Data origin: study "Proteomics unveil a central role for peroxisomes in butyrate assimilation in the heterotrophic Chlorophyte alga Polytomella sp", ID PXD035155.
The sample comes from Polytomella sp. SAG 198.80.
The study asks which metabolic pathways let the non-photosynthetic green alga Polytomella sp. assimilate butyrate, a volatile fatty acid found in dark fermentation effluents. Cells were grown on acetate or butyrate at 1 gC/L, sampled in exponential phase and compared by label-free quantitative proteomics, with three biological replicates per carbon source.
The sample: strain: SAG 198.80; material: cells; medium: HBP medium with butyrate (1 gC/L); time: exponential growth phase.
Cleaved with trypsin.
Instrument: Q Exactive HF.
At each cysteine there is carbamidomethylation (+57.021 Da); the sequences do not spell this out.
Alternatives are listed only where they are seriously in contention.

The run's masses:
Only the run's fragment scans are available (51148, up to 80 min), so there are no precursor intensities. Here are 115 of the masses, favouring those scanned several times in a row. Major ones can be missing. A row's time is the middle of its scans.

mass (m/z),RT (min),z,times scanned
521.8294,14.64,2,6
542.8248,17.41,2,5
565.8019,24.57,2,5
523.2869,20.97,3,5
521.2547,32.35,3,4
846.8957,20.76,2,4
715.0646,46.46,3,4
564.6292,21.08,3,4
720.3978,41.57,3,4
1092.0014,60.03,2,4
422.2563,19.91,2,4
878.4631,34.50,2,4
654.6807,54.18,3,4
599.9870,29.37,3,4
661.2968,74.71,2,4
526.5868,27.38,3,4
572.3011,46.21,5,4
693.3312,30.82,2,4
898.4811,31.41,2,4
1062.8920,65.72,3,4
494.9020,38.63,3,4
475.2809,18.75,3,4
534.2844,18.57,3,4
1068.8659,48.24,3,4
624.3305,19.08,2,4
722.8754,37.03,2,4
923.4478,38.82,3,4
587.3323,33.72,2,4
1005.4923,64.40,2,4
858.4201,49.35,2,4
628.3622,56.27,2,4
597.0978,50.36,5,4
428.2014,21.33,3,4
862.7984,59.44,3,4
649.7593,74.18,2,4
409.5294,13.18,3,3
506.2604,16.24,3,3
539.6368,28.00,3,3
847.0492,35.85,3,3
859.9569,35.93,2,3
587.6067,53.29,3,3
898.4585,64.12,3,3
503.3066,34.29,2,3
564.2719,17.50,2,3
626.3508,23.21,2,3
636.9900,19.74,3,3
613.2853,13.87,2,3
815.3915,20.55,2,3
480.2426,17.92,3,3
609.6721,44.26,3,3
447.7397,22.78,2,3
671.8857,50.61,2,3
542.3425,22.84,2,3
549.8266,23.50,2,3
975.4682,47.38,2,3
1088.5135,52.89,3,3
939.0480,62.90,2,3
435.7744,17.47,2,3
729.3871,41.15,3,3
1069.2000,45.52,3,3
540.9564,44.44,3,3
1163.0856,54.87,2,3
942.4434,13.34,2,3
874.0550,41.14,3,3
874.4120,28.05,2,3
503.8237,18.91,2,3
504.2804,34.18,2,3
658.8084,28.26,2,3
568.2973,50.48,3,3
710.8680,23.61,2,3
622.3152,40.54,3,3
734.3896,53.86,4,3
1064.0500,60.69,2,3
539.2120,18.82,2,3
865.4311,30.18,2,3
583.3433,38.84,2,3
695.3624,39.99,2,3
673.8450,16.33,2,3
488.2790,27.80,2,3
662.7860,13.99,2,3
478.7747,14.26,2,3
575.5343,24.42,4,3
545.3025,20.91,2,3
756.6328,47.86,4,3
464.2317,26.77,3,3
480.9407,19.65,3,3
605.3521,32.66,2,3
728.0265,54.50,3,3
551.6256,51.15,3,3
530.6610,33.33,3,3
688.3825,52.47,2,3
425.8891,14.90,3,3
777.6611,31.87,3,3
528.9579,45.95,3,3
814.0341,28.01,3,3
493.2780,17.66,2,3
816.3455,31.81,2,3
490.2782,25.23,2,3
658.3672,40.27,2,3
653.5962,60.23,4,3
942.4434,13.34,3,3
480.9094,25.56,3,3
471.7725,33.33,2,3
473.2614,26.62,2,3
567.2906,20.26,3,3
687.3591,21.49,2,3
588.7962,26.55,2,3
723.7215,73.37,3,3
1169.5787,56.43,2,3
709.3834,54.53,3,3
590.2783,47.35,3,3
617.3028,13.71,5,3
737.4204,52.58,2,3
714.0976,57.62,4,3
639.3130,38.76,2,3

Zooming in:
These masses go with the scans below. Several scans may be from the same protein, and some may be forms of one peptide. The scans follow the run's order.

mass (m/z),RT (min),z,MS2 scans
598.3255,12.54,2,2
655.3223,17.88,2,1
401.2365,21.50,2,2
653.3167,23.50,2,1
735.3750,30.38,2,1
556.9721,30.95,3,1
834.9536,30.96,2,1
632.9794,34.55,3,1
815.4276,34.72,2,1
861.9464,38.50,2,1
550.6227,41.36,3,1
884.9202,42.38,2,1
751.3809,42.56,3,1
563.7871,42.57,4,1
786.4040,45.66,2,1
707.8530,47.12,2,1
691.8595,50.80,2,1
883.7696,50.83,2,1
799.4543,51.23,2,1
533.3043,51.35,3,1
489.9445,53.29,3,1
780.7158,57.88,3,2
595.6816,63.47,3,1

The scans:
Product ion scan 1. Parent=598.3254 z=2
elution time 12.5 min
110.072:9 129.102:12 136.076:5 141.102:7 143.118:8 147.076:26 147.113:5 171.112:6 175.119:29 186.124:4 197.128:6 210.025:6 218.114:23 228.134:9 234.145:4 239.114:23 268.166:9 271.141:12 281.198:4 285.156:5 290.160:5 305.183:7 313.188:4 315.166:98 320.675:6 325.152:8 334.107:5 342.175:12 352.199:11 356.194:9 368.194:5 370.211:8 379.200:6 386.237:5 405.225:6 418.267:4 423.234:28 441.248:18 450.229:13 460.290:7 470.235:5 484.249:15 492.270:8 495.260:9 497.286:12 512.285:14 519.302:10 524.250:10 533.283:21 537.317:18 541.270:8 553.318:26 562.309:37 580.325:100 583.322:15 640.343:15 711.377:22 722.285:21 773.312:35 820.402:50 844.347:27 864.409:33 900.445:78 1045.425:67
Likeliest peptide: VQAAAQAAAVPAQ
Reliability: very strong, 99%
Source protein: Prefoldin subunit 6 (PPAR00522_LOCUS5610, A0A7S0YAF3, Polytomella parva)
Ion assignments:
y1 +Q 147.076
y2 +A 218.114
y3 +P 315.166
b2 +VQ 228.134
b4 +AA 370.211
b5 +A 441.248
b7 +QA 640.343
b8 +A 711.377
b4-H2O 352.199
b5-H2O 423.234
internal AVP 268.166
internal QAA 271.141
internal AAAV 313.188
internal QAAA 342.175

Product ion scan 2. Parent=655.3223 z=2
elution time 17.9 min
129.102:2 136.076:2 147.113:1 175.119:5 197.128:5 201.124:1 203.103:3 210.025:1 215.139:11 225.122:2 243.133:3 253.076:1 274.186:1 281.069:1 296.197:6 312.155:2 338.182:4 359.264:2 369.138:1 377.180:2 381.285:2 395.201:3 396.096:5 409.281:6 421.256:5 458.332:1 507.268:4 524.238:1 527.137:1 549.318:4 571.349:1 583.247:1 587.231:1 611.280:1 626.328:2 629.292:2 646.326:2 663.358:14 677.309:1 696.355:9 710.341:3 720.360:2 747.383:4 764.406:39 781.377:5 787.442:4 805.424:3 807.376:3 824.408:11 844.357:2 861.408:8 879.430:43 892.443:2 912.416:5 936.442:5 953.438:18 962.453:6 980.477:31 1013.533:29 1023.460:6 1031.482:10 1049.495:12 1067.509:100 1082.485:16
Likeliest peptide: ELSTDTNQFVR
Reliability: very strong, 99%
Source protein: TOG domain-containing protein (PPAR00522_LOCUS3830, A0A7S0Y9B7, Polytomella parva)
Ion assignments:
y1 +R 175.119
y2 +V 274.186
y3 +F 421.256
y4 +Q 549.318
y5 +N 663.358
y6 +T 764.406
y7 +D 879.430
y8 +T 980.477
y9 +S 1067.509
b2 +EL 243.133
y6-NH3 747.383
y9-H2O 1049.495
b2-H2O 225.122
b3-H2O 312.155
a2 215.139
internal LS 201.124

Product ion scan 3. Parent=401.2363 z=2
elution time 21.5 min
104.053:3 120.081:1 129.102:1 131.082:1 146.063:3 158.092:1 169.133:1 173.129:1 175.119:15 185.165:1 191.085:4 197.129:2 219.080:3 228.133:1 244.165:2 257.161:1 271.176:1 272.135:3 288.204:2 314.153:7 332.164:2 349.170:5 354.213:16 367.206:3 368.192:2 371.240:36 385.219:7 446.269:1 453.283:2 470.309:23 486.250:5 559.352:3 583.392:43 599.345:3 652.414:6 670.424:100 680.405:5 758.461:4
Likeliest peptide: MSLVPVR
Reliability: very strong, 99%
Source protein: Small ribosomal subunit protein uS5 (PPAR00522_LOCUS13820, A0A7S0V6W1, Polytomella parva)
Ion assignments:
y1 +R 175.119
y3 +PV 371.240
y4 +V 470.309
y5 +L 583.392
y6 +S 670.424
b2 +MS 219.080
b3 +L 332.164
y1-NH3 158.092
y2-NH3 257.161
y3-NH3 354.213
y4-NH3 453.283
y6-H2O 652.414
b3-H2O 314.153
a2 191.085
internal VP-CO 169.133
internal VP 197.129
Imm-M 104.053

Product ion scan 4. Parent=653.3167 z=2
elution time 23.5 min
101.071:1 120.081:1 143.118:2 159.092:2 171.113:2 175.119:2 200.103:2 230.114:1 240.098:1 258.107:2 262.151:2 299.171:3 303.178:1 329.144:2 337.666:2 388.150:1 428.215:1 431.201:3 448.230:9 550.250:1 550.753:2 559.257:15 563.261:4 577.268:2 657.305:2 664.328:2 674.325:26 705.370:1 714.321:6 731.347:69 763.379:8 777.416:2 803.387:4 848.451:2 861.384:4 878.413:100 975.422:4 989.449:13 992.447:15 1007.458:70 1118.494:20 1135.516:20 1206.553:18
Likeliest peptide: VAQEFGPEWSR
Reliability: very strong, 99%
Source protein: TOG domain-containing protein (PPAR00522_LOCUS3830, A0A7S0Y9B7, Polytomella parva)
Ion assignments:
y1 +R 175.119
y2 +S 262.151
y3 +W 448.230
y4 +E 577.268
y5 +P 674.325
y5^2 337.666
y6 +G 731.347
y7 +F 878.413
y8 +E 1007.458
y9 +Q 1135.516
y10 +A 1206.553
b2 +VA 171.113
b3 +Q 299.171
b4 +E 428.215
y3-NH3 431.201
y4-H2O 559.257
y5-NH3 657.305
y6-NH3 714.321
y7-NH3 861.384
y8-H2O 989.449
y9-NH3 1118.494
a2 143.118
internal AQ 200.103
internal QE-CO 230.114
internal QE-H2O 240.098
internal QE 258.107
internal AQE 329.144
Imm-Q 101.071
Imm-F 120.081
Imm-W 159.092

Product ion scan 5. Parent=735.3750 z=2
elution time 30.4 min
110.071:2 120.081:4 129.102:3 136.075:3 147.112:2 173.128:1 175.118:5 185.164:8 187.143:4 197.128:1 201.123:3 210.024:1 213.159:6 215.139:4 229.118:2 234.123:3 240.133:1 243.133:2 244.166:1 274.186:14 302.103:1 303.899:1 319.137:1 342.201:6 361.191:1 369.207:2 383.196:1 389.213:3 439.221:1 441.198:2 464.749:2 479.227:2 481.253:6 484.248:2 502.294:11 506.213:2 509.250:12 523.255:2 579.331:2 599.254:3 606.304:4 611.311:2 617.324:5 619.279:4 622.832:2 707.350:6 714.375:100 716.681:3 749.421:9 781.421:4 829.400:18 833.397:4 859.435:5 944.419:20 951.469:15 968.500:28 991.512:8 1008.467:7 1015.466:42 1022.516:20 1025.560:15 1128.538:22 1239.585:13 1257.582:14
Likeliest peptide: LVELADDPDIDVR
Reliability: very strong, 99%
Source protein: TOG domain-containing protein (PPAR00522_LOCUS3830, A0A7S0Y9B7, Polytomella parva)
Ion assignments:
y1 +R 175.118
y2 +V 274.186
y3 +D 389.213
y4 +I 502.294
y5 +D 617.324
y6 +P 714.375
y7 +D 829.400
y8 +D 944.419
y9 +A 1015.466
y10 +L 1128.538
y11 +E 1257.582
b2 +LV 213.159
b3 +E 342.201
y11-H2O 1239.585
a2 185.164
internal VE-CO 201.123
internal EL-CO 215.139
internal VE 229.118
internal EL 243.133
internal DPDI 441.198

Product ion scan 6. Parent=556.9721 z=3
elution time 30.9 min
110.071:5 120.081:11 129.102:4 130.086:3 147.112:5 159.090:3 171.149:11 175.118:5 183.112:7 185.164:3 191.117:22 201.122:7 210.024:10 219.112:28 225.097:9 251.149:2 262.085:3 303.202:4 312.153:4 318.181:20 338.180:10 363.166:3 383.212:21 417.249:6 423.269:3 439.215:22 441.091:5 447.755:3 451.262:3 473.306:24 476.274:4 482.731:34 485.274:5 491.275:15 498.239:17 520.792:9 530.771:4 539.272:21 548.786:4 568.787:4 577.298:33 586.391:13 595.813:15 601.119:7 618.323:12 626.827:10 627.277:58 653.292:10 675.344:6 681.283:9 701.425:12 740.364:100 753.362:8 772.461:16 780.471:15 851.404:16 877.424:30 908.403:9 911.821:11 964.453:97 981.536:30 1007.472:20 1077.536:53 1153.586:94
Likeliest peptide: AFVVVGDSNGHIGLGVK
Reliability: very strong, 99%
Source protein: Small ribosomal subunit protein uS5 (PPAR00522_LOCUS13820, A0A7S0V6W1, Polytomella parva)
Ion assignments:
y1 +K 147.112
y3 +GV 303.202
y5 +GL 473.306
y6 +I 586.391
y8 +GH 780.471
y9^2 +N 447.755
y10 +S 981.536
y10^2 491.275
y11^2 +D 548.786
y12 +G 1153.586
y12^2 577.298
y13^2 +V 626.827
b2 +AF 219.112
b3 +V 318.181
b4 +V 417.249
y1-H2O 129.102
y1-NH3 130.086
y12-NH3^2 568.787
y13-NH3^2 618.323
b14-NH3^2 675.344
a2 191.117
Imm-H 110.071
Imm-F 120.081

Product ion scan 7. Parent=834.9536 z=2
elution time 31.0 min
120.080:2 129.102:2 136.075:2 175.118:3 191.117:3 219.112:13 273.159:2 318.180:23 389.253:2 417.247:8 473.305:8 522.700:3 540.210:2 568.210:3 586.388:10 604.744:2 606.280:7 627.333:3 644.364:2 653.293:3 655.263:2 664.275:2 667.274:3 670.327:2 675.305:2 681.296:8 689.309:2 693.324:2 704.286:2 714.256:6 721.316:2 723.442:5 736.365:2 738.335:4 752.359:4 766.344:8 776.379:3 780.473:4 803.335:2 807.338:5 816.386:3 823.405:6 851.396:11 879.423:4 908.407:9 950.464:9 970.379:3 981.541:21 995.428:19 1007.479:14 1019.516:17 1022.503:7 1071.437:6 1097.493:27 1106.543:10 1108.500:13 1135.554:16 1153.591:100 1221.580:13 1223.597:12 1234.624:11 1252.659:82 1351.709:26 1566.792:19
Same neutral mass as scan 6, at another charge and at about the same time. Recurring here: that scan's b2, b3, b4, y5, y6, y8, y10 and y12.
Likeliest peptide: AFVVVGDSNGHIGLGVK
Reliability: very strong, 99%
Source protein: Small ribosomal subunit protein uS5 (PPAR00522_LOCUS13820, A0A7S0V6W1, Polytomella parva)
Ion assignments:
y5 473.305
y6 +I 586.388
y7 +H 723.442
y8 +G 780.473
y10 +SN 981.541
y12 +GD 1153.591
y13 +V 1252.659
b2 +AF 219.112
b3 +V 318.180
b4 +V 417.247
y1-H2O 129.102
a2 191.117
a4 389.253
Imm-F 120.080

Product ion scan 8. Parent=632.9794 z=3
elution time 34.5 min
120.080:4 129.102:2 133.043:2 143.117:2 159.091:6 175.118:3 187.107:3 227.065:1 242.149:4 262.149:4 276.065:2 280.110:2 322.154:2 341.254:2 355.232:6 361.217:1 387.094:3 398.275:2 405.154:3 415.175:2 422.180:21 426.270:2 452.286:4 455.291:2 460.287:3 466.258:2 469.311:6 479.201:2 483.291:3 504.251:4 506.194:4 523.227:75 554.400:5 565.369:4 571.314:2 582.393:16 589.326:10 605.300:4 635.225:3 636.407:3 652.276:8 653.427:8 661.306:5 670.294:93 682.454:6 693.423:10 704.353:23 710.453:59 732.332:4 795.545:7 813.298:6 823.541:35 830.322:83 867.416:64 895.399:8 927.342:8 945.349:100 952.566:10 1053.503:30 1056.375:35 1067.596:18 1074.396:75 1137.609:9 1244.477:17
Likeliest peptide: KVLQLAGIEDCFTCSR
Reliability: very strong, 99%
Source protein: Small ribosomal subunit protein uS5 (PPAR00522_LOCUS13820, A0A7S0V6W1, Polytomella parva)
Ion assignments:
y1 +R 175.118
y2 +S 262.149
y3 +C 422.180
y4 +T 523.227
y5 +F 670.294
y6 +C 830.322
y7 +D 945.349
y8 +E 1074.396
b3 +KVL 341.254
b4 +Q 469.311
b5 +L 582.393
b6 +A 653.427
b7 +G 710.453
b8 +I 823.541
b9 +E 952.566
b10 +D 1067.596
y3-NH3 405.154
y4-NH3 506.194
y5-H2O 652.276
y6-NH3 813.298
y7-H2O 927.342
y8-H2O 1056.375
b4-NH3 452.286
b5-NH3 565.369
b6-NH3 636.407
b7-NH3 693.423
a5 554.400
a7 682.454
a8 795.545
internal LQ 242.149
internal DC 276.065
internal LQL 355.232
internal LQLA 426.270
Imm-F 120.080
Imm-C(cam) 133.043

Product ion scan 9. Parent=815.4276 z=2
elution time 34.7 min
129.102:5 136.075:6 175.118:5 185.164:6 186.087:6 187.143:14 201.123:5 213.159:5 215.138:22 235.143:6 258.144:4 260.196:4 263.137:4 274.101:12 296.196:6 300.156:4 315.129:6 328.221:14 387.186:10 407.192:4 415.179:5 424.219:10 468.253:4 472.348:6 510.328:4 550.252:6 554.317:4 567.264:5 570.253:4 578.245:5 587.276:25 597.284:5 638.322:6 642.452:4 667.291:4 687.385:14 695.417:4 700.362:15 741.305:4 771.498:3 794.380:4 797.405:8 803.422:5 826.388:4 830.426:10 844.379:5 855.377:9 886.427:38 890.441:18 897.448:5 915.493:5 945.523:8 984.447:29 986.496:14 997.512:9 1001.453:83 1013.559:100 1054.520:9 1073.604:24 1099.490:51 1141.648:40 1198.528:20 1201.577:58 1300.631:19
Likeliest peptide: no reliable match

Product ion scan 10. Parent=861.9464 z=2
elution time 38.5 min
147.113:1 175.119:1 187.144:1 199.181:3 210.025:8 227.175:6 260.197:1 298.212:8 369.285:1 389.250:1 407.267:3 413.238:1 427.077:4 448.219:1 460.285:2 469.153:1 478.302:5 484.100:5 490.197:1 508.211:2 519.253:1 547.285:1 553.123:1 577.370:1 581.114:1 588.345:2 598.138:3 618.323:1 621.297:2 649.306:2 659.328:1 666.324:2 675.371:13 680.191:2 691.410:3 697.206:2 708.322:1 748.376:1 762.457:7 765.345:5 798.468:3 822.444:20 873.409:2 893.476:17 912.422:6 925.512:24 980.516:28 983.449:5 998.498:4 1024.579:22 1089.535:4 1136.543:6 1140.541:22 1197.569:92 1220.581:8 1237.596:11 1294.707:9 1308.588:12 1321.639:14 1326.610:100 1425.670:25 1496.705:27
Likeliest peptide: LLAVEGCSAFSQALTR
Reliability: very strong, 99%
Source protein: TOG domain-containing protein (PPAR00522_LOCUS3830, A0A7S0Y9B7, Polytomella parva)
Ion assignments:
y1 +R 175.119
y3 +LT 389.250
y4 +A 460.285
y5 +Q 588.345
y6 +S 675.371
y7 +F 822.444
y8 +A 893.476
y9 +S 980.516
y10 +C 1140.541
y11 +G 1197.569
y12 +E 1326.610
y13 +V 1425.670
y14 +A 1496.705
b2 +LL 227.175
b3 +A 298.212
y12-H2O 1308.588
a2 199.181
internal LAVE 413.238

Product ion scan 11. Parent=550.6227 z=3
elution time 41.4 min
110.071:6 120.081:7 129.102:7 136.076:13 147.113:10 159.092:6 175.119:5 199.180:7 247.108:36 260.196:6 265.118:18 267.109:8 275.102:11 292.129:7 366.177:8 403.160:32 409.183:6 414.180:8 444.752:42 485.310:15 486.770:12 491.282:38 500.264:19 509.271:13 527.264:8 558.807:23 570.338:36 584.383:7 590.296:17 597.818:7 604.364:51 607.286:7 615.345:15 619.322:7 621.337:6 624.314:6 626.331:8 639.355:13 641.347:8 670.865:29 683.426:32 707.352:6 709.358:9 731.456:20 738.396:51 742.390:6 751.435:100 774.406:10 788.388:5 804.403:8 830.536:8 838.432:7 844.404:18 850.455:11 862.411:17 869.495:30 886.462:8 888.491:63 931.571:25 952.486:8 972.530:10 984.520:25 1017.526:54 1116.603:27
Likeliest peptide: EYQIVEHFLGSSLK
Reliability: very strong, 99%
Source protein: Small ribosomal subunit protein uS5 (PPAR00522_LOCUS13820, A0A7S0V6W1, Polytomella parva)
Ion assignments:
y1 +K 147.113
y2 +L 260.196
y5 +GSS 491.282
y6 +L 604.364
y7 +F 751.435
y8 +H 888.491
y8^2 444.752
y9 +E 1017.526
y9^2 509.271
y10 +V 1116.603
y10^2 558.807
y11^2 +I 615.345
y1-H2O 129.102
y9-H2O^2 500.264
y12-NH3^2 670.865
b2-H2O 275.102
b3-H2O 403.160
a2 265.118
internal EH 267.109
internal YQ 292.129
internal VEH 366.177
internal EHFL 527.264
Imm-H 110.071
Imm-F 120.081
Imm-Y 136.076

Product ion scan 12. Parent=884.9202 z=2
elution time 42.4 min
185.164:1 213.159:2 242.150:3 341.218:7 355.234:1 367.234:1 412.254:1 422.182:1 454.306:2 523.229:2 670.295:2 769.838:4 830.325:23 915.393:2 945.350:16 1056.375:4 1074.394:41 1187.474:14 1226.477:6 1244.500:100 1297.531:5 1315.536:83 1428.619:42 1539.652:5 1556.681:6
Relative to scan 8, the neutral mass is about 128.09 Da lighter. Shared peaks include that scan's y3, y4, y5, y6, y7 and y8. Shifted by that mass: scan 8's b3 to 213.159 (b2 here), b4 to 341.218 (b3 here).
Likeliest peptide: VLQLAGIEDCFTCSR
Reliability: very strong, 99%
Source protein: Small ribosomal subunit protein uS5 (PPAR00522_LOCUS13820, A0A7S0V6W1, Polytomella parva)
Ion assignments:
y3 +CSR 422.182
y4 +T 523.229
y5 +F 670.295
y6 +C 830.325
y7 +D 945.350
y8 +E 1074.394
y9 +I 1187.474
y10 +G 1244.500
y11 +A 1315.536
y12 +L 1428.619
y13 +Q 1556.681
b2 +VL 213.159
b3 +Q 341.218
y8-H2O 1056.375
y11-H2O 1297.531
y13-NH3 1539.652
y13-H2O^2 769.838
a2 185.164
internal LQ 242.150
internal LQL 355.234

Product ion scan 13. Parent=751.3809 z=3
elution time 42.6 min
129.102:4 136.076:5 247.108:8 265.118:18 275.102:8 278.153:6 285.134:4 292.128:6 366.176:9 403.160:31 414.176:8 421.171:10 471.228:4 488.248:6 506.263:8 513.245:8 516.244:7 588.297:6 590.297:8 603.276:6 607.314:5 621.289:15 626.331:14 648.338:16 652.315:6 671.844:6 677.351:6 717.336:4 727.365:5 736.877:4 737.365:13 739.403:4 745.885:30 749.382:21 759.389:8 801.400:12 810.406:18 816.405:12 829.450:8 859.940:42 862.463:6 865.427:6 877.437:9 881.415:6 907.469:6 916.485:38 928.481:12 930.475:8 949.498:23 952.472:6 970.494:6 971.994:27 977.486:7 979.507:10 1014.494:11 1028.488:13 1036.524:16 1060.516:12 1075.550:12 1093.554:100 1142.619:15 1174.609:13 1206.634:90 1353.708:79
Relative to scan 11, this peptide measures about 602.27 Da heavier. Moved by the same mass: scan 11's y1 to 749.382 (y6 here), y2 to 862.463 (y7 here), y5 to 1093.554 (y10 here), y6 to 1206.634 (y11 here), y7 to 1353.708 (y12 here).
Likeliest peptide: EYQIVEHFLGSSLKDEVMK
Reliability: very strong, 99%
Source protein: Small ribosomal subunit protein uS5 (PPAR00522_LOCUS13820, A0A7S0V6W1, Polytomella parva)
Ion assignments:
y2 +MK 278.153
y4 +EV 506.263
y5 +D 621.289
y6 +K 749.382
y7 +L 862.463
y8 +S 949.498
y9 +S 1036.524
y10 +G 1093.554
y11 +L 1206.634
y12 +F 1353.708
y12^2 677.351
y13^2 +H 745.885
y14^2 +E 810.406
y15^2 +V 859.940
y16^2 +I 916.485
b3 +EYQ 421.171
b11^2 652.315
y1-H2O 129.102
y4-H2O 488.248
y5-H2O 603.276
y10-H2O 1075.550
y13-H2O^2 736.877
y13-NH3^2 737.365
y14-H2O^2 801.400
y16-H2O^2 907.469
y17-NH3^2 971.994
b2-H2O 275.102
b3-H2O 403.160
b4-H2O 516.244
b7-H2O 881.415
b8-H2O 1028.488
b15-NH3^2 865.427
a2 265.118
internal HF 285.134
internal YQ 292.128
internal VEH 366.176
internal EHF 414.176
internal VEHF 513.245
Imm-Y 136.076

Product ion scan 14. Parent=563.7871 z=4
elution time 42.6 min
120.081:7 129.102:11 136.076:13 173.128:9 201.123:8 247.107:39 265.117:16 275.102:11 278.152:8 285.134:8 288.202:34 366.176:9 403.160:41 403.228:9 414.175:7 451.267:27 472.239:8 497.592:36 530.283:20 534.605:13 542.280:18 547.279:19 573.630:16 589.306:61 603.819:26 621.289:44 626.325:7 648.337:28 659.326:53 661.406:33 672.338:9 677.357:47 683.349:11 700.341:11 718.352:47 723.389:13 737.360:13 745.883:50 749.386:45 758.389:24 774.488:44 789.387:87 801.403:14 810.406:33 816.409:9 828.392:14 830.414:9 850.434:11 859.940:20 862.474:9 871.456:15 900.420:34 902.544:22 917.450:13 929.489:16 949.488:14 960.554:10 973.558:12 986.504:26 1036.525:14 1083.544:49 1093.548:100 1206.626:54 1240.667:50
Same neutral mass as scan 13, in a different charge state and at about the same time. The peaks in common include that scan's y8, y9, y10, y11, y12^2, y13^2, y14^2 and y15^2.
Likeliest peptide: EYQIVEHFLGSSLKDEVMK
Reliability: very strong, 99%
Source protein: Small ribosomal subunit protein uS5 (PPAR00522_LOCUS13820, A0A7S0V6W1, Polytomella parva)
Ion assignments:
y2 +MK 278.152
y5 +DEV 621.289
y6 +K 749.386
y7 +L 862.474
y8 +S 949.488
y9 +S 1036.525
y10 +G 1093.548
y10^2 547.279
y11 +L 1206.626
y11^2 603.819
y12^2 +F 677.357
y13^2 +H 745.883
y13^3 497.592
y14^2 +E 810.406
y15^2 +V 859.940
y15^3 573.630
b14^2 816.409
y1-H2O 129.102
y13-NH3^2 737.360
y14-H2O^2 801.403
b2-H2O 275.102
b3-H2O 403.160
a2 265.117
internal SL-CO 173.128
internal SL 201.123
internal HF 285.134
internal VEH 366.176
internal EHF 414.175
internal KDEV 472.239
Imm-F 120.081
Imm-Y 136.076
Probably mixed in: M(ox)NSIFPDLVEFHAR [z=3] - y4 530.283, y5 659.326, y6 758.389, y8 986.504

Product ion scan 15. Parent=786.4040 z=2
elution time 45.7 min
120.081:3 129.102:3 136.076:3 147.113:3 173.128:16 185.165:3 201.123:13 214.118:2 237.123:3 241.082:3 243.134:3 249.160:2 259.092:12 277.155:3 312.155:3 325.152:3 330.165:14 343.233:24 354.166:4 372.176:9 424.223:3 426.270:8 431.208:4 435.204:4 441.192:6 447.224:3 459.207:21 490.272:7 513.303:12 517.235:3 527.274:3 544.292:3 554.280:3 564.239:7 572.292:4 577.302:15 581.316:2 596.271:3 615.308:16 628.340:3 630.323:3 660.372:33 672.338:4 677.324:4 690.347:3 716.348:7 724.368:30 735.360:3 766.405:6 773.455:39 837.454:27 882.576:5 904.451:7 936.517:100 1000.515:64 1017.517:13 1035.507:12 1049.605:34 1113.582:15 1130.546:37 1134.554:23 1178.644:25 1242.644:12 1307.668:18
Likeliest peptide: SLEEIYLFSM(ox)PVK
Reliability: very strong, 99%
Source protein: Small ribosomal subunit protein uS5 (PPAR00522_LOCUS13820, A0A7S0V6W1, Polytomella parva)
Ion assignments:
y1 +K 147.113
y3 +PV 343.233
y4 +M(ox) 490.272
y5 +S 577.302
y6 +F 724.368
y7 +L 837.454
y8 +Y 1000.515
y10 +EI 1242.644
b2 +SL 201.123
b3 +E 330.165
b4 +E 459.207
b5 +I 572.292
b6 +Y 735.360
y1-H2O 129.102
y4-CH4SO 426.270
y5-CH4SO 513.303
y6-CH4SO 660.372
y7-CH4SO 773.455
y8-CH4SO 936.517
y9-CH4SO 1049.605
y10-CH4SO 1178.644
b3-H2O 312.155
b5-H2O 554.280
a2 173.128
internal LEE-H2O 354.166
internal LEE 372.176
internal YLF 424.223
Imm-F 120.081
Imm-Y 136.076

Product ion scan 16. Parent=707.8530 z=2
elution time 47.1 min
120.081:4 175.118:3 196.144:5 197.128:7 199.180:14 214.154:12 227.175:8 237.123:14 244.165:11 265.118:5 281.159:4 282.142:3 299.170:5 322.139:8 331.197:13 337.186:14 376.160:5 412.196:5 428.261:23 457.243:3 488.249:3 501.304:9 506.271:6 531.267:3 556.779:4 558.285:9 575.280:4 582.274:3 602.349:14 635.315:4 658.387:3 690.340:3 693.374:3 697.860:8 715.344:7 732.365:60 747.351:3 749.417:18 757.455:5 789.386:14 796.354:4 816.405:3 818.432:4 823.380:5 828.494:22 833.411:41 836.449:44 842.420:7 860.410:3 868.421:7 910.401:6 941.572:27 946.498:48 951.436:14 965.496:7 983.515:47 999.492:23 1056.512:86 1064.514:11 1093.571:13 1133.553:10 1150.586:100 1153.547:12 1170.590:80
Likeliest peptide: TYGFLTPELW(diox)R
Reliability: strong, 90%
Source protein: Small ribosomal subunit protein uS5 (PPAR00522_LOCUS13820, A0A7S0V6W1, Polytomella parva)
Ion assignments:
y1 +R 175.118
y3 +LW(diox) 506.271
y4 +E 635.315
y5 +P 732.365
y6 +T 833.411
y7 +L 946.498
y8 +F 1093.571
y9 +G 1150.586
b2 +TY 265.118
b3 +G 322.139
y2-NH3 376.160
y5-NH3 715.344
y9-NH3 1133.553
a2 237.123
Imm-F 120.081

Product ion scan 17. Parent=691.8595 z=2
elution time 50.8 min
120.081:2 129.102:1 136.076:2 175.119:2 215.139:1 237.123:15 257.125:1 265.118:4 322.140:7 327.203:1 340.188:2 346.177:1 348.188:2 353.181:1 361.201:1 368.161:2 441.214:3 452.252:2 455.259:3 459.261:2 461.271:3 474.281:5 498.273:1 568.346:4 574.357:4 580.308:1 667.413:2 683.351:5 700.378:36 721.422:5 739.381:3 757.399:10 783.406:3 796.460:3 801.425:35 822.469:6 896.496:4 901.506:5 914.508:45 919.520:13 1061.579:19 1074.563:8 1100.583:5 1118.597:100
Against scan 16, this peptide measures about 31.99 Da lighter. Shared peaks include that scan's b2, b3 and y1. Moved by the same mass: that scan's y3 to 474.281, y5 to 700.378, y6 to 801.425, y7 to 914.508, y8 to 1061.579.
Likeliest peptide: TYGFLTPELWR
Reliability: very strong, 99%
Source protein: Small ribosomal subunit protein uS5 (PPAR00522_LOCUS13820, A0A7S0V6W1, Polytomella parva)
Ion assignments:
y1 +R 175.119
y2 +W 361.201
y3 +L 474.281
y5 +PE 700.378
y6 +T 801.425
y7 +L 914.508
y8 +F 1061.579
y9 +G 1118.597
b2 +TY 265.118
b3 +G 322.140
y7-H2O 896.496
y9-H2O 1100.583
a2 237.123
internal LT 215.139
internal PEL 340.188
internal YGF 368.161
internal FLTP 459.261
Imm-F 120.081
Imm-Y 136.076

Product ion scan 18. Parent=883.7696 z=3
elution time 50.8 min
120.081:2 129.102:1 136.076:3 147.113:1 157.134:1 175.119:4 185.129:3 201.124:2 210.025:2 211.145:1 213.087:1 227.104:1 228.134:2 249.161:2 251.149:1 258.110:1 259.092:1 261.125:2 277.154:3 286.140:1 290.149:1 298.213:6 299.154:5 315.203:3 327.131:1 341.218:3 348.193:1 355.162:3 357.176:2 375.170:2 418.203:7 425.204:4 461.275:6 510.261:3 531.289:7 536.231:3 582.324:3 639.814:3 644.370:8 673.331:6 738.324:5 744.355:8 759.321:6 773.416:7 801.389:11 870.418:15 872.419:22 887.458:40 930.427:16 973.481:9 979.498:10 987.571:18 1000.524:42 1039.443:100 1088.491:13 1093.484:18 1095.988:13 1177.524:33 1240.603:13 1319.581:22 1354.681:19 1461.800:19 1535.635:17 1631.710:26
Likeliest peptide: SLREEEQESSTEELLNELIQDR isolated at M+2
Reliability: very strong, 99%
Source protein: Uncharacterized protein (PPAR00522_LOCUS14227, A0A7S0V7R9, Polytomella parva)
Ion assignments:
y1 +R 175.119
y2 +D 290.149
y3 +Q 418.203
y4 +I 531.289
y5 +L 644.370
y6 +E 773.416
y7 +N 887.458
b2 +SL 201.124
b6 744.355
b7 +Q 872.419
b9 +ES 1088.491
y7-NH3 870.418
y11-NH3 1354.681
b5-H2O^2 299.154
b9-NH3^2 536.231
b13-NH3^2 759.321
internal LLN 341.218
internal LNE 357.176

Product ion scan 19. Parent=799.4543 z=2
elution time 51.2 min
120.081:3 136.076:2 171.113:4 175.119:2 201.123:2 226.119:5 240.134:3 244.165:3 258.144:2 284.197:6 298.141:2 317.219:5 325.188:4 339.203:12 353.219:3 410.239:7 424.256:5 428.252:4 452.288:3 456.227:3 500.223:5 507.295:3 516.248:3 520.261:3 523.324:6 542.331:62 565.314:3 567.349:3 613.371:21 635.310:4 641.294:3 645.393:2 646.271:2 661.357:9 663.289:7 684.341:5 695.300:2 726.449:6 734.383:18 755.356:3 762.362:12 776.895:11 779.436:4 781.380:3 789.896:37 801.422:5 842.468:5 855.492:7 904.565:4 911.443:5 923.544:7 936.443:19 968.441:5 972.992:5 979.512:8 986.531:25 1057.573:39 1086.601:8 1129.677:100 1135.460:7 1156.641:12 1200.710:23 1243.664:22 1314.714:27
Likeliest peptide: VALASVAMELAPQLGK
Reliability: very strong, 99%
Source protein: TOG domain-containing protein (PPAR00522_LOCUS3830, A0A7S0Y9B7, Polytomella parva)
Ion assignments:
y3 +LGK 317.219
y5 +PQ 542.331
y6 +A 613.371
y7 +L 726.449
y8 +E 855.492
y8^2 428.252
y9 +M 986.531
y10 +A 1057.573
y11 +V 1156.641
y12 +S 1243.664
y13 +A 1314.714
b2 +VA 171.113
b3 +L 284.197
b5-H2O 424.256
b6-H2O 523.324
internal ASV-H2O 240.134
internal ASV 258.144
internal PQL 339.203
internal LAPQ 410.239

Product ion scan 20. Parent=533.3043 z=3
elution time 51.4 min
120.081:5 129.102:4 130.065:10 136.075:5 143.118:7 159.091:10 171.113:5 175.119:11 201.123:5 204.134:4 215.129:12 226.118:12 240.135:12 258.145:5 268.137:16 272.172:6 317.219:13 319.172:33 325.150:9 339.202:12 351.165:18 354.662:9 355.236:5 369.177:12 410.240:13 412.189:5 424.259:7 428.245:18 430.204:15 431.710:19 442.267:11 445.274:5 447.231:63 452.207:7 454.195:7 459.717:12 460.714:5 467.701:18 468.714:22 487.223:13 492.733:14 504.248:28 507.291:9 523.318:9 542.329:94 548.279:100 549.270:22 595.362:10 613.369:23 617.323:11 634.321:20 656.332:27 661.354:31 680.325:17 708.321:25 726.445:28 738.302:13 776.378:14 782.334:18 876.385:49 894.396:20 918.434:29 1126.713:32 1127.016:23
The same neutral mass as scan 19, at another charge and at about the same time. The peaks in common include scan 19's b2, y3, y5, y6, y7 and y8^2.
Likeliest peptide: VALASVAMELAPQLGK
Reliability: very strong, 99%
Source protein: TOG domain-containing protein (PPAR00522_LOCUS3830, A0A7S0Y9B7, Polytomella parva)
Ion assignments:
y2 +GK 204.134
y3 +L 317.219
y4 +Q 445.274
y5 +P 542.329
y6 +A 613.369
y7 +L 726.445
y8^2 +E 428.245
b2 +VA 171.113
b4 +LA 355.236
b5 +S 442.267
y1-H2O 129.102
b5-H2O 424.259
b6-H2O 523.318
a2 143.118

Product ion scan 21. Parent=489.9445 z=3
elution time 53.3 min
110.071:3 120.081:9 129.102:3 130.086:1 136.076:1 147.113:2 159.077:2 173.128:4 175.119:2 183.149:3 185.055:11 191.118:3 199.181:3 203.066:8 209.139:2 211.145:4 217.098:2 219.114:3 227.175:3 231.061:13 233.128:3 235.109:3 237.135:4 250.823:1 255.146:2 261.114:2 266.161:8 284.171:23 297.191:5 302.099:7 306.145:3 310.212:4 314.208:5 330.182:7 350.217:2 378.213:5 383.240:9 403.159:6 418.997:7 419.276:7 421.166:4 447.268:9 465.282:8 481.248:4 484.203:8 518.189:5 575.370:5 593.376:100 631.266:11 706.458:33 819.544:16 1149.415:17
Likeliest peptide: DDAFSLLLPIVHK
Reliability: very strong, 99%
Source protein: TOG domain-containing protein (PPAR00522_LOCUS3830, A0A7S0Y9B7, Polytomella parva)
Ion assignments:
y1 +K 147.113
y2 +H 284.171
y3 +V 383.240
y5 +PI 593.376
y5^2 297.191
y6 +L 706.458
y7 +L 819.544
b2 +DD 231.061
b3 +A 302.099
y1-H2O 129.102
y1-NH3 130.086
y2-H2O 266.161
b5-H2O 518.189
b6-H2O 631.266
a2 203.066
internal LP-CO 183.149
internal AF-CO 191.118
internal LL-CO 199.181
internal VH-CO 209.139
internal LP 211.145
internal FS-H2O 217.098
internal AF 219.114
internal LL 227.175
internal FS 235.109
internal VH 237.135
internal AFS 306.145
internal PIV 310.212
internal SLL 314.208
internal IVH 350.217
internal PIVH 447.268
Imm-H 110.071
Imm-F 120.081

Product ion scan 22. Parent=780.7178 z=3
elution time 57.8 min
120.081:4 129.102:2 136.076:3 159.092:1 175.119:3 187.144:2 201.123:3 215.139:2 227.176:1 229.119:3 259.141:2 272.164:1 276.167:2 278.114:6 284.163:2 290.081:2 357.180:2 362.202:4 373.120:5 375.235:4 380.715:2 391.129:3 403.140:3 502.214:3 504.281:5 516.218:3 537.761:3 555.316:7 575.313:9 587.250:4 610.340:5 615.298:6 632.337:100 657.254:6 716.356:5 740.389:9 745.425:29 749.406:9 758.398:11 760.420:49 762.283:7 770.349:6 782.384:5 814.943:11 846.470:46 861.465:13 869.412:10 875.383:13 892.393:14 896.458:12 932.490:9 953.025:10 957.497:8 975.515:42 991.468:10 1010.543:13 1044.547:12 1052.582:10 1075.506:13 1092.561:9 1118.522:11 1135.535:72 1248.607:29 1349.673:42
Likeliest peptide: YNVCNQLVTLCETLGAEVTR
Reliability: very strong, 99%
Source protein: TOG domain-containing protein (PPAR00522_LOCUS3830, A0A7S0Y9B7, Polytomella parva)
Ion assignments:
y1 +R 175.119
y2 +T 276.167
y3 +V 375.235
y4 +E 504.281
y5 +A 575.313
y6 +G 632.337
y7 +L 745.425
y8 +T 846.470
y9 +E 975.515
y10 +C 1135.535
y12 +TL 1349.673
b2 +YN 278.114
b7 892.393
b8 +V 991.468
y2-NH3 259.141
y9-H2O 957.497
y10-NH3 1118.522
y13-NH3^2 716.356
b6-NH3 762.283
b7-NH3 875.383
internal TL-CO 187.144
internal VT 201.123
internal TL 215.139
internal EV 229.119
internal CE 290.081
internal GAEV 357.180
internal CET-H2O 373.120
internal CET 391.129
internal CNQ 403.140
Imm-Y 136.076

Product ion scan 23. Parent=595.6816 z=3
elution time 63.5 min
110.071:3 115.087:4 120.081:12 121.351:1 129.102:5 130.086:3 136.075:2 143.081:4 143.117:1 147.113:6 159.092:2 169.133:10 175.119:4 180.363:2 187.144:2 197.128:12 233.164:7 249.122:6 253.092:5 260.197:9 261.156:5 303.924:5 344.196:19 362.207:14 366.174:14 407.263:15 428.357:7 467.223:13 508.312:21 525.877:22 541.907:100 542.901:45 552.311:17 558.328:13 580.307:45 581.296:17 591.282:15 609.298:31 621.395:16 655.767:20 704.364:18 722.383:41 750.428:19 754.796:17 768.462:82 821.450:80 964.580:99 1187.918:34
Likeliest peptide: AATIDHLVPVFLTFLK
Reliability: very strong, 99%
Source protein: TOG domain-containing protein (PPAR00522_LOCUS3830, A0A7S0Y9B7, Polytomella parva)
Ion assignments:
y1 +K 147.113
y2 +L 260.197
y3 +F 407.263
y4 +T 508.312
y5 +L 621.395
y6 +F 768.462
y8 +PV 964.580
b2 +AA 143.081
b6 609.298
b7 +L 722.383
b8 +V 821.450
y1-H2O 129.102
y1-NH3 130.086
b6-H2O 591.282
a2 115.087
internal VP-CO 169.133
internal VP 197.128
internal TF 249.122
internal DH 253.092
internal PVF 344.196
internal FLT 362.207
internal IDH 366.174
internal TIDH 467.223
internal PVFLT 558.328
Imm-H 110.071
Imm-F 120.081

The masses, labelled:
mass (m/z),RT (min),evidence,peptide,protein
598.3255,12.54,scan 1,VQAAAQAAAVPAQ,Prefoldin subunit 6 (A0A7S0YAF3)
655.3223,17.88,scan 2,ELSTDTNQFVR,TOG domain-containing protein (A0A7S0Y9B7)
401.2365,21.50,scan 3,MSLVPVR,Small ribosomal subunit protein uS5 (A0A7S0V6W1)
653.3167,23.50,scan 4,VAQEFGPEWSR,TOG domain-containing protein (A0A7S0Y9B7)
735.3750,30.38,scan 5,LVELADDPDIDVR,TOG domain-containing protein (A0A7S0Y9B7)
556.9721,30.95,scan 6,AFVVVGDSNGHIGLGVK,Small ribosomal subunit protein uS5 (A0A7S0V6W1)
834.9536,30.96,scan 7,AFVVVGDSNGHIGLGVK,Small ribosomal subunit protein uS5 (A0A7S0V6W1)
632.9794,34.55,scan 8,KVLQLAGIEDCFTCSR,Small ribosomal subunit protein uS5 (A0A7S0V6W1)
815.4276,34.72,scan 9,no label,-
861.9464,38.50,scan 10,LLAVEGCSAFSQALTR,TOG domain-containing protein (A0A7S0Y9B7)
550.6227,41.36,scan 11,EYQIVEHFLGSSLK,Small ribosomal subunit protein uS5 (A0A7S0V6W1)
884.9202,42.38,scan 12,VLQLAGIEDCFTCSR,Small ribosomal subunit protein uS5 (A0A7S0V6W1)
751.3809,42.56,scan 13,EYQIVEHFLGSSLKDEVMK,Small ribosomal subunit protein uS5 (A0A7S0V6W1)
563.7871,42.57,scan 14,EYQIVEHFLGSSLKDEVMK,Small ribosomal subunit protein uS5 (A0A7S0V6W1)
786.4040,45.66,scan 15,SLEEIYLFSM(ox)PVK,Small ribosomal subunit protein uS5 (A0A7S0V6W1)
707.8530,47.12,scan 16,TYGFLTPELW(diox)R,Small ribosomal subunit protein uS5 (A0A7S0V6W1)
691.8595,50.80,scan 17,TYGFLTPELWR,Small ribosomal subunit protein uS5 (A0A7S0V6W1)
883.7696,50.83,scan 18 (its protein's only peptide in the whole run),SLREEEQESSTEELLNELIQDR isolated at M+2,Uncharacterized protein (A0A7S0V7R9) (rests on one peptide)
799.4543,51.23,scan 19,VALASVAMELAPQLGK,TOG domain-containing protein (A0A7S0Y9B7)
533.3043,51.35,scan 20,VALASVAMELAPQLGK,TOG domain-containing protein (A0A7S0Y9B7)
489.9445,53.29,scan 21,DDAFSLLLPIVHK,TOG domain-containing protein (A0A7S0Y9B7)
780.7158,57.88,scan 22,YNVCNQLVTLCETLGAEVTR,TOG domain-containing protein (A0A7S0Y9B7)
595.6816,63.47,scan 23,AATIDHLVPVFLTFLK,TOG domain-containing protein (A0A7S0Y9B7)

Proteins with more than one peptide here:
- Scans 2, 4, 5, 10, 19, 20, 21, 22 and 23: 8 peptides of TOG domain-containing protein (PPAR00522_LOCUS3830, A0A7S0Y9B7, Polytomella parva). These scans cover residues 223-251, 262-281, 329-371, 466-476 and 561-573 of its 593 residues.
- Scans 3, 6, 7, 8, 11, 12, 13, 14, 15, 16 and 17: 8 peptides of Small ribosomal subunit protein uS5 (PPAR00522_LOCUS13820, A0A7S0V6W1, Polytomella parva). These scans cover residues 56-87, 105-121, 139-145, 191-206 and 226-236 of its 267 residues.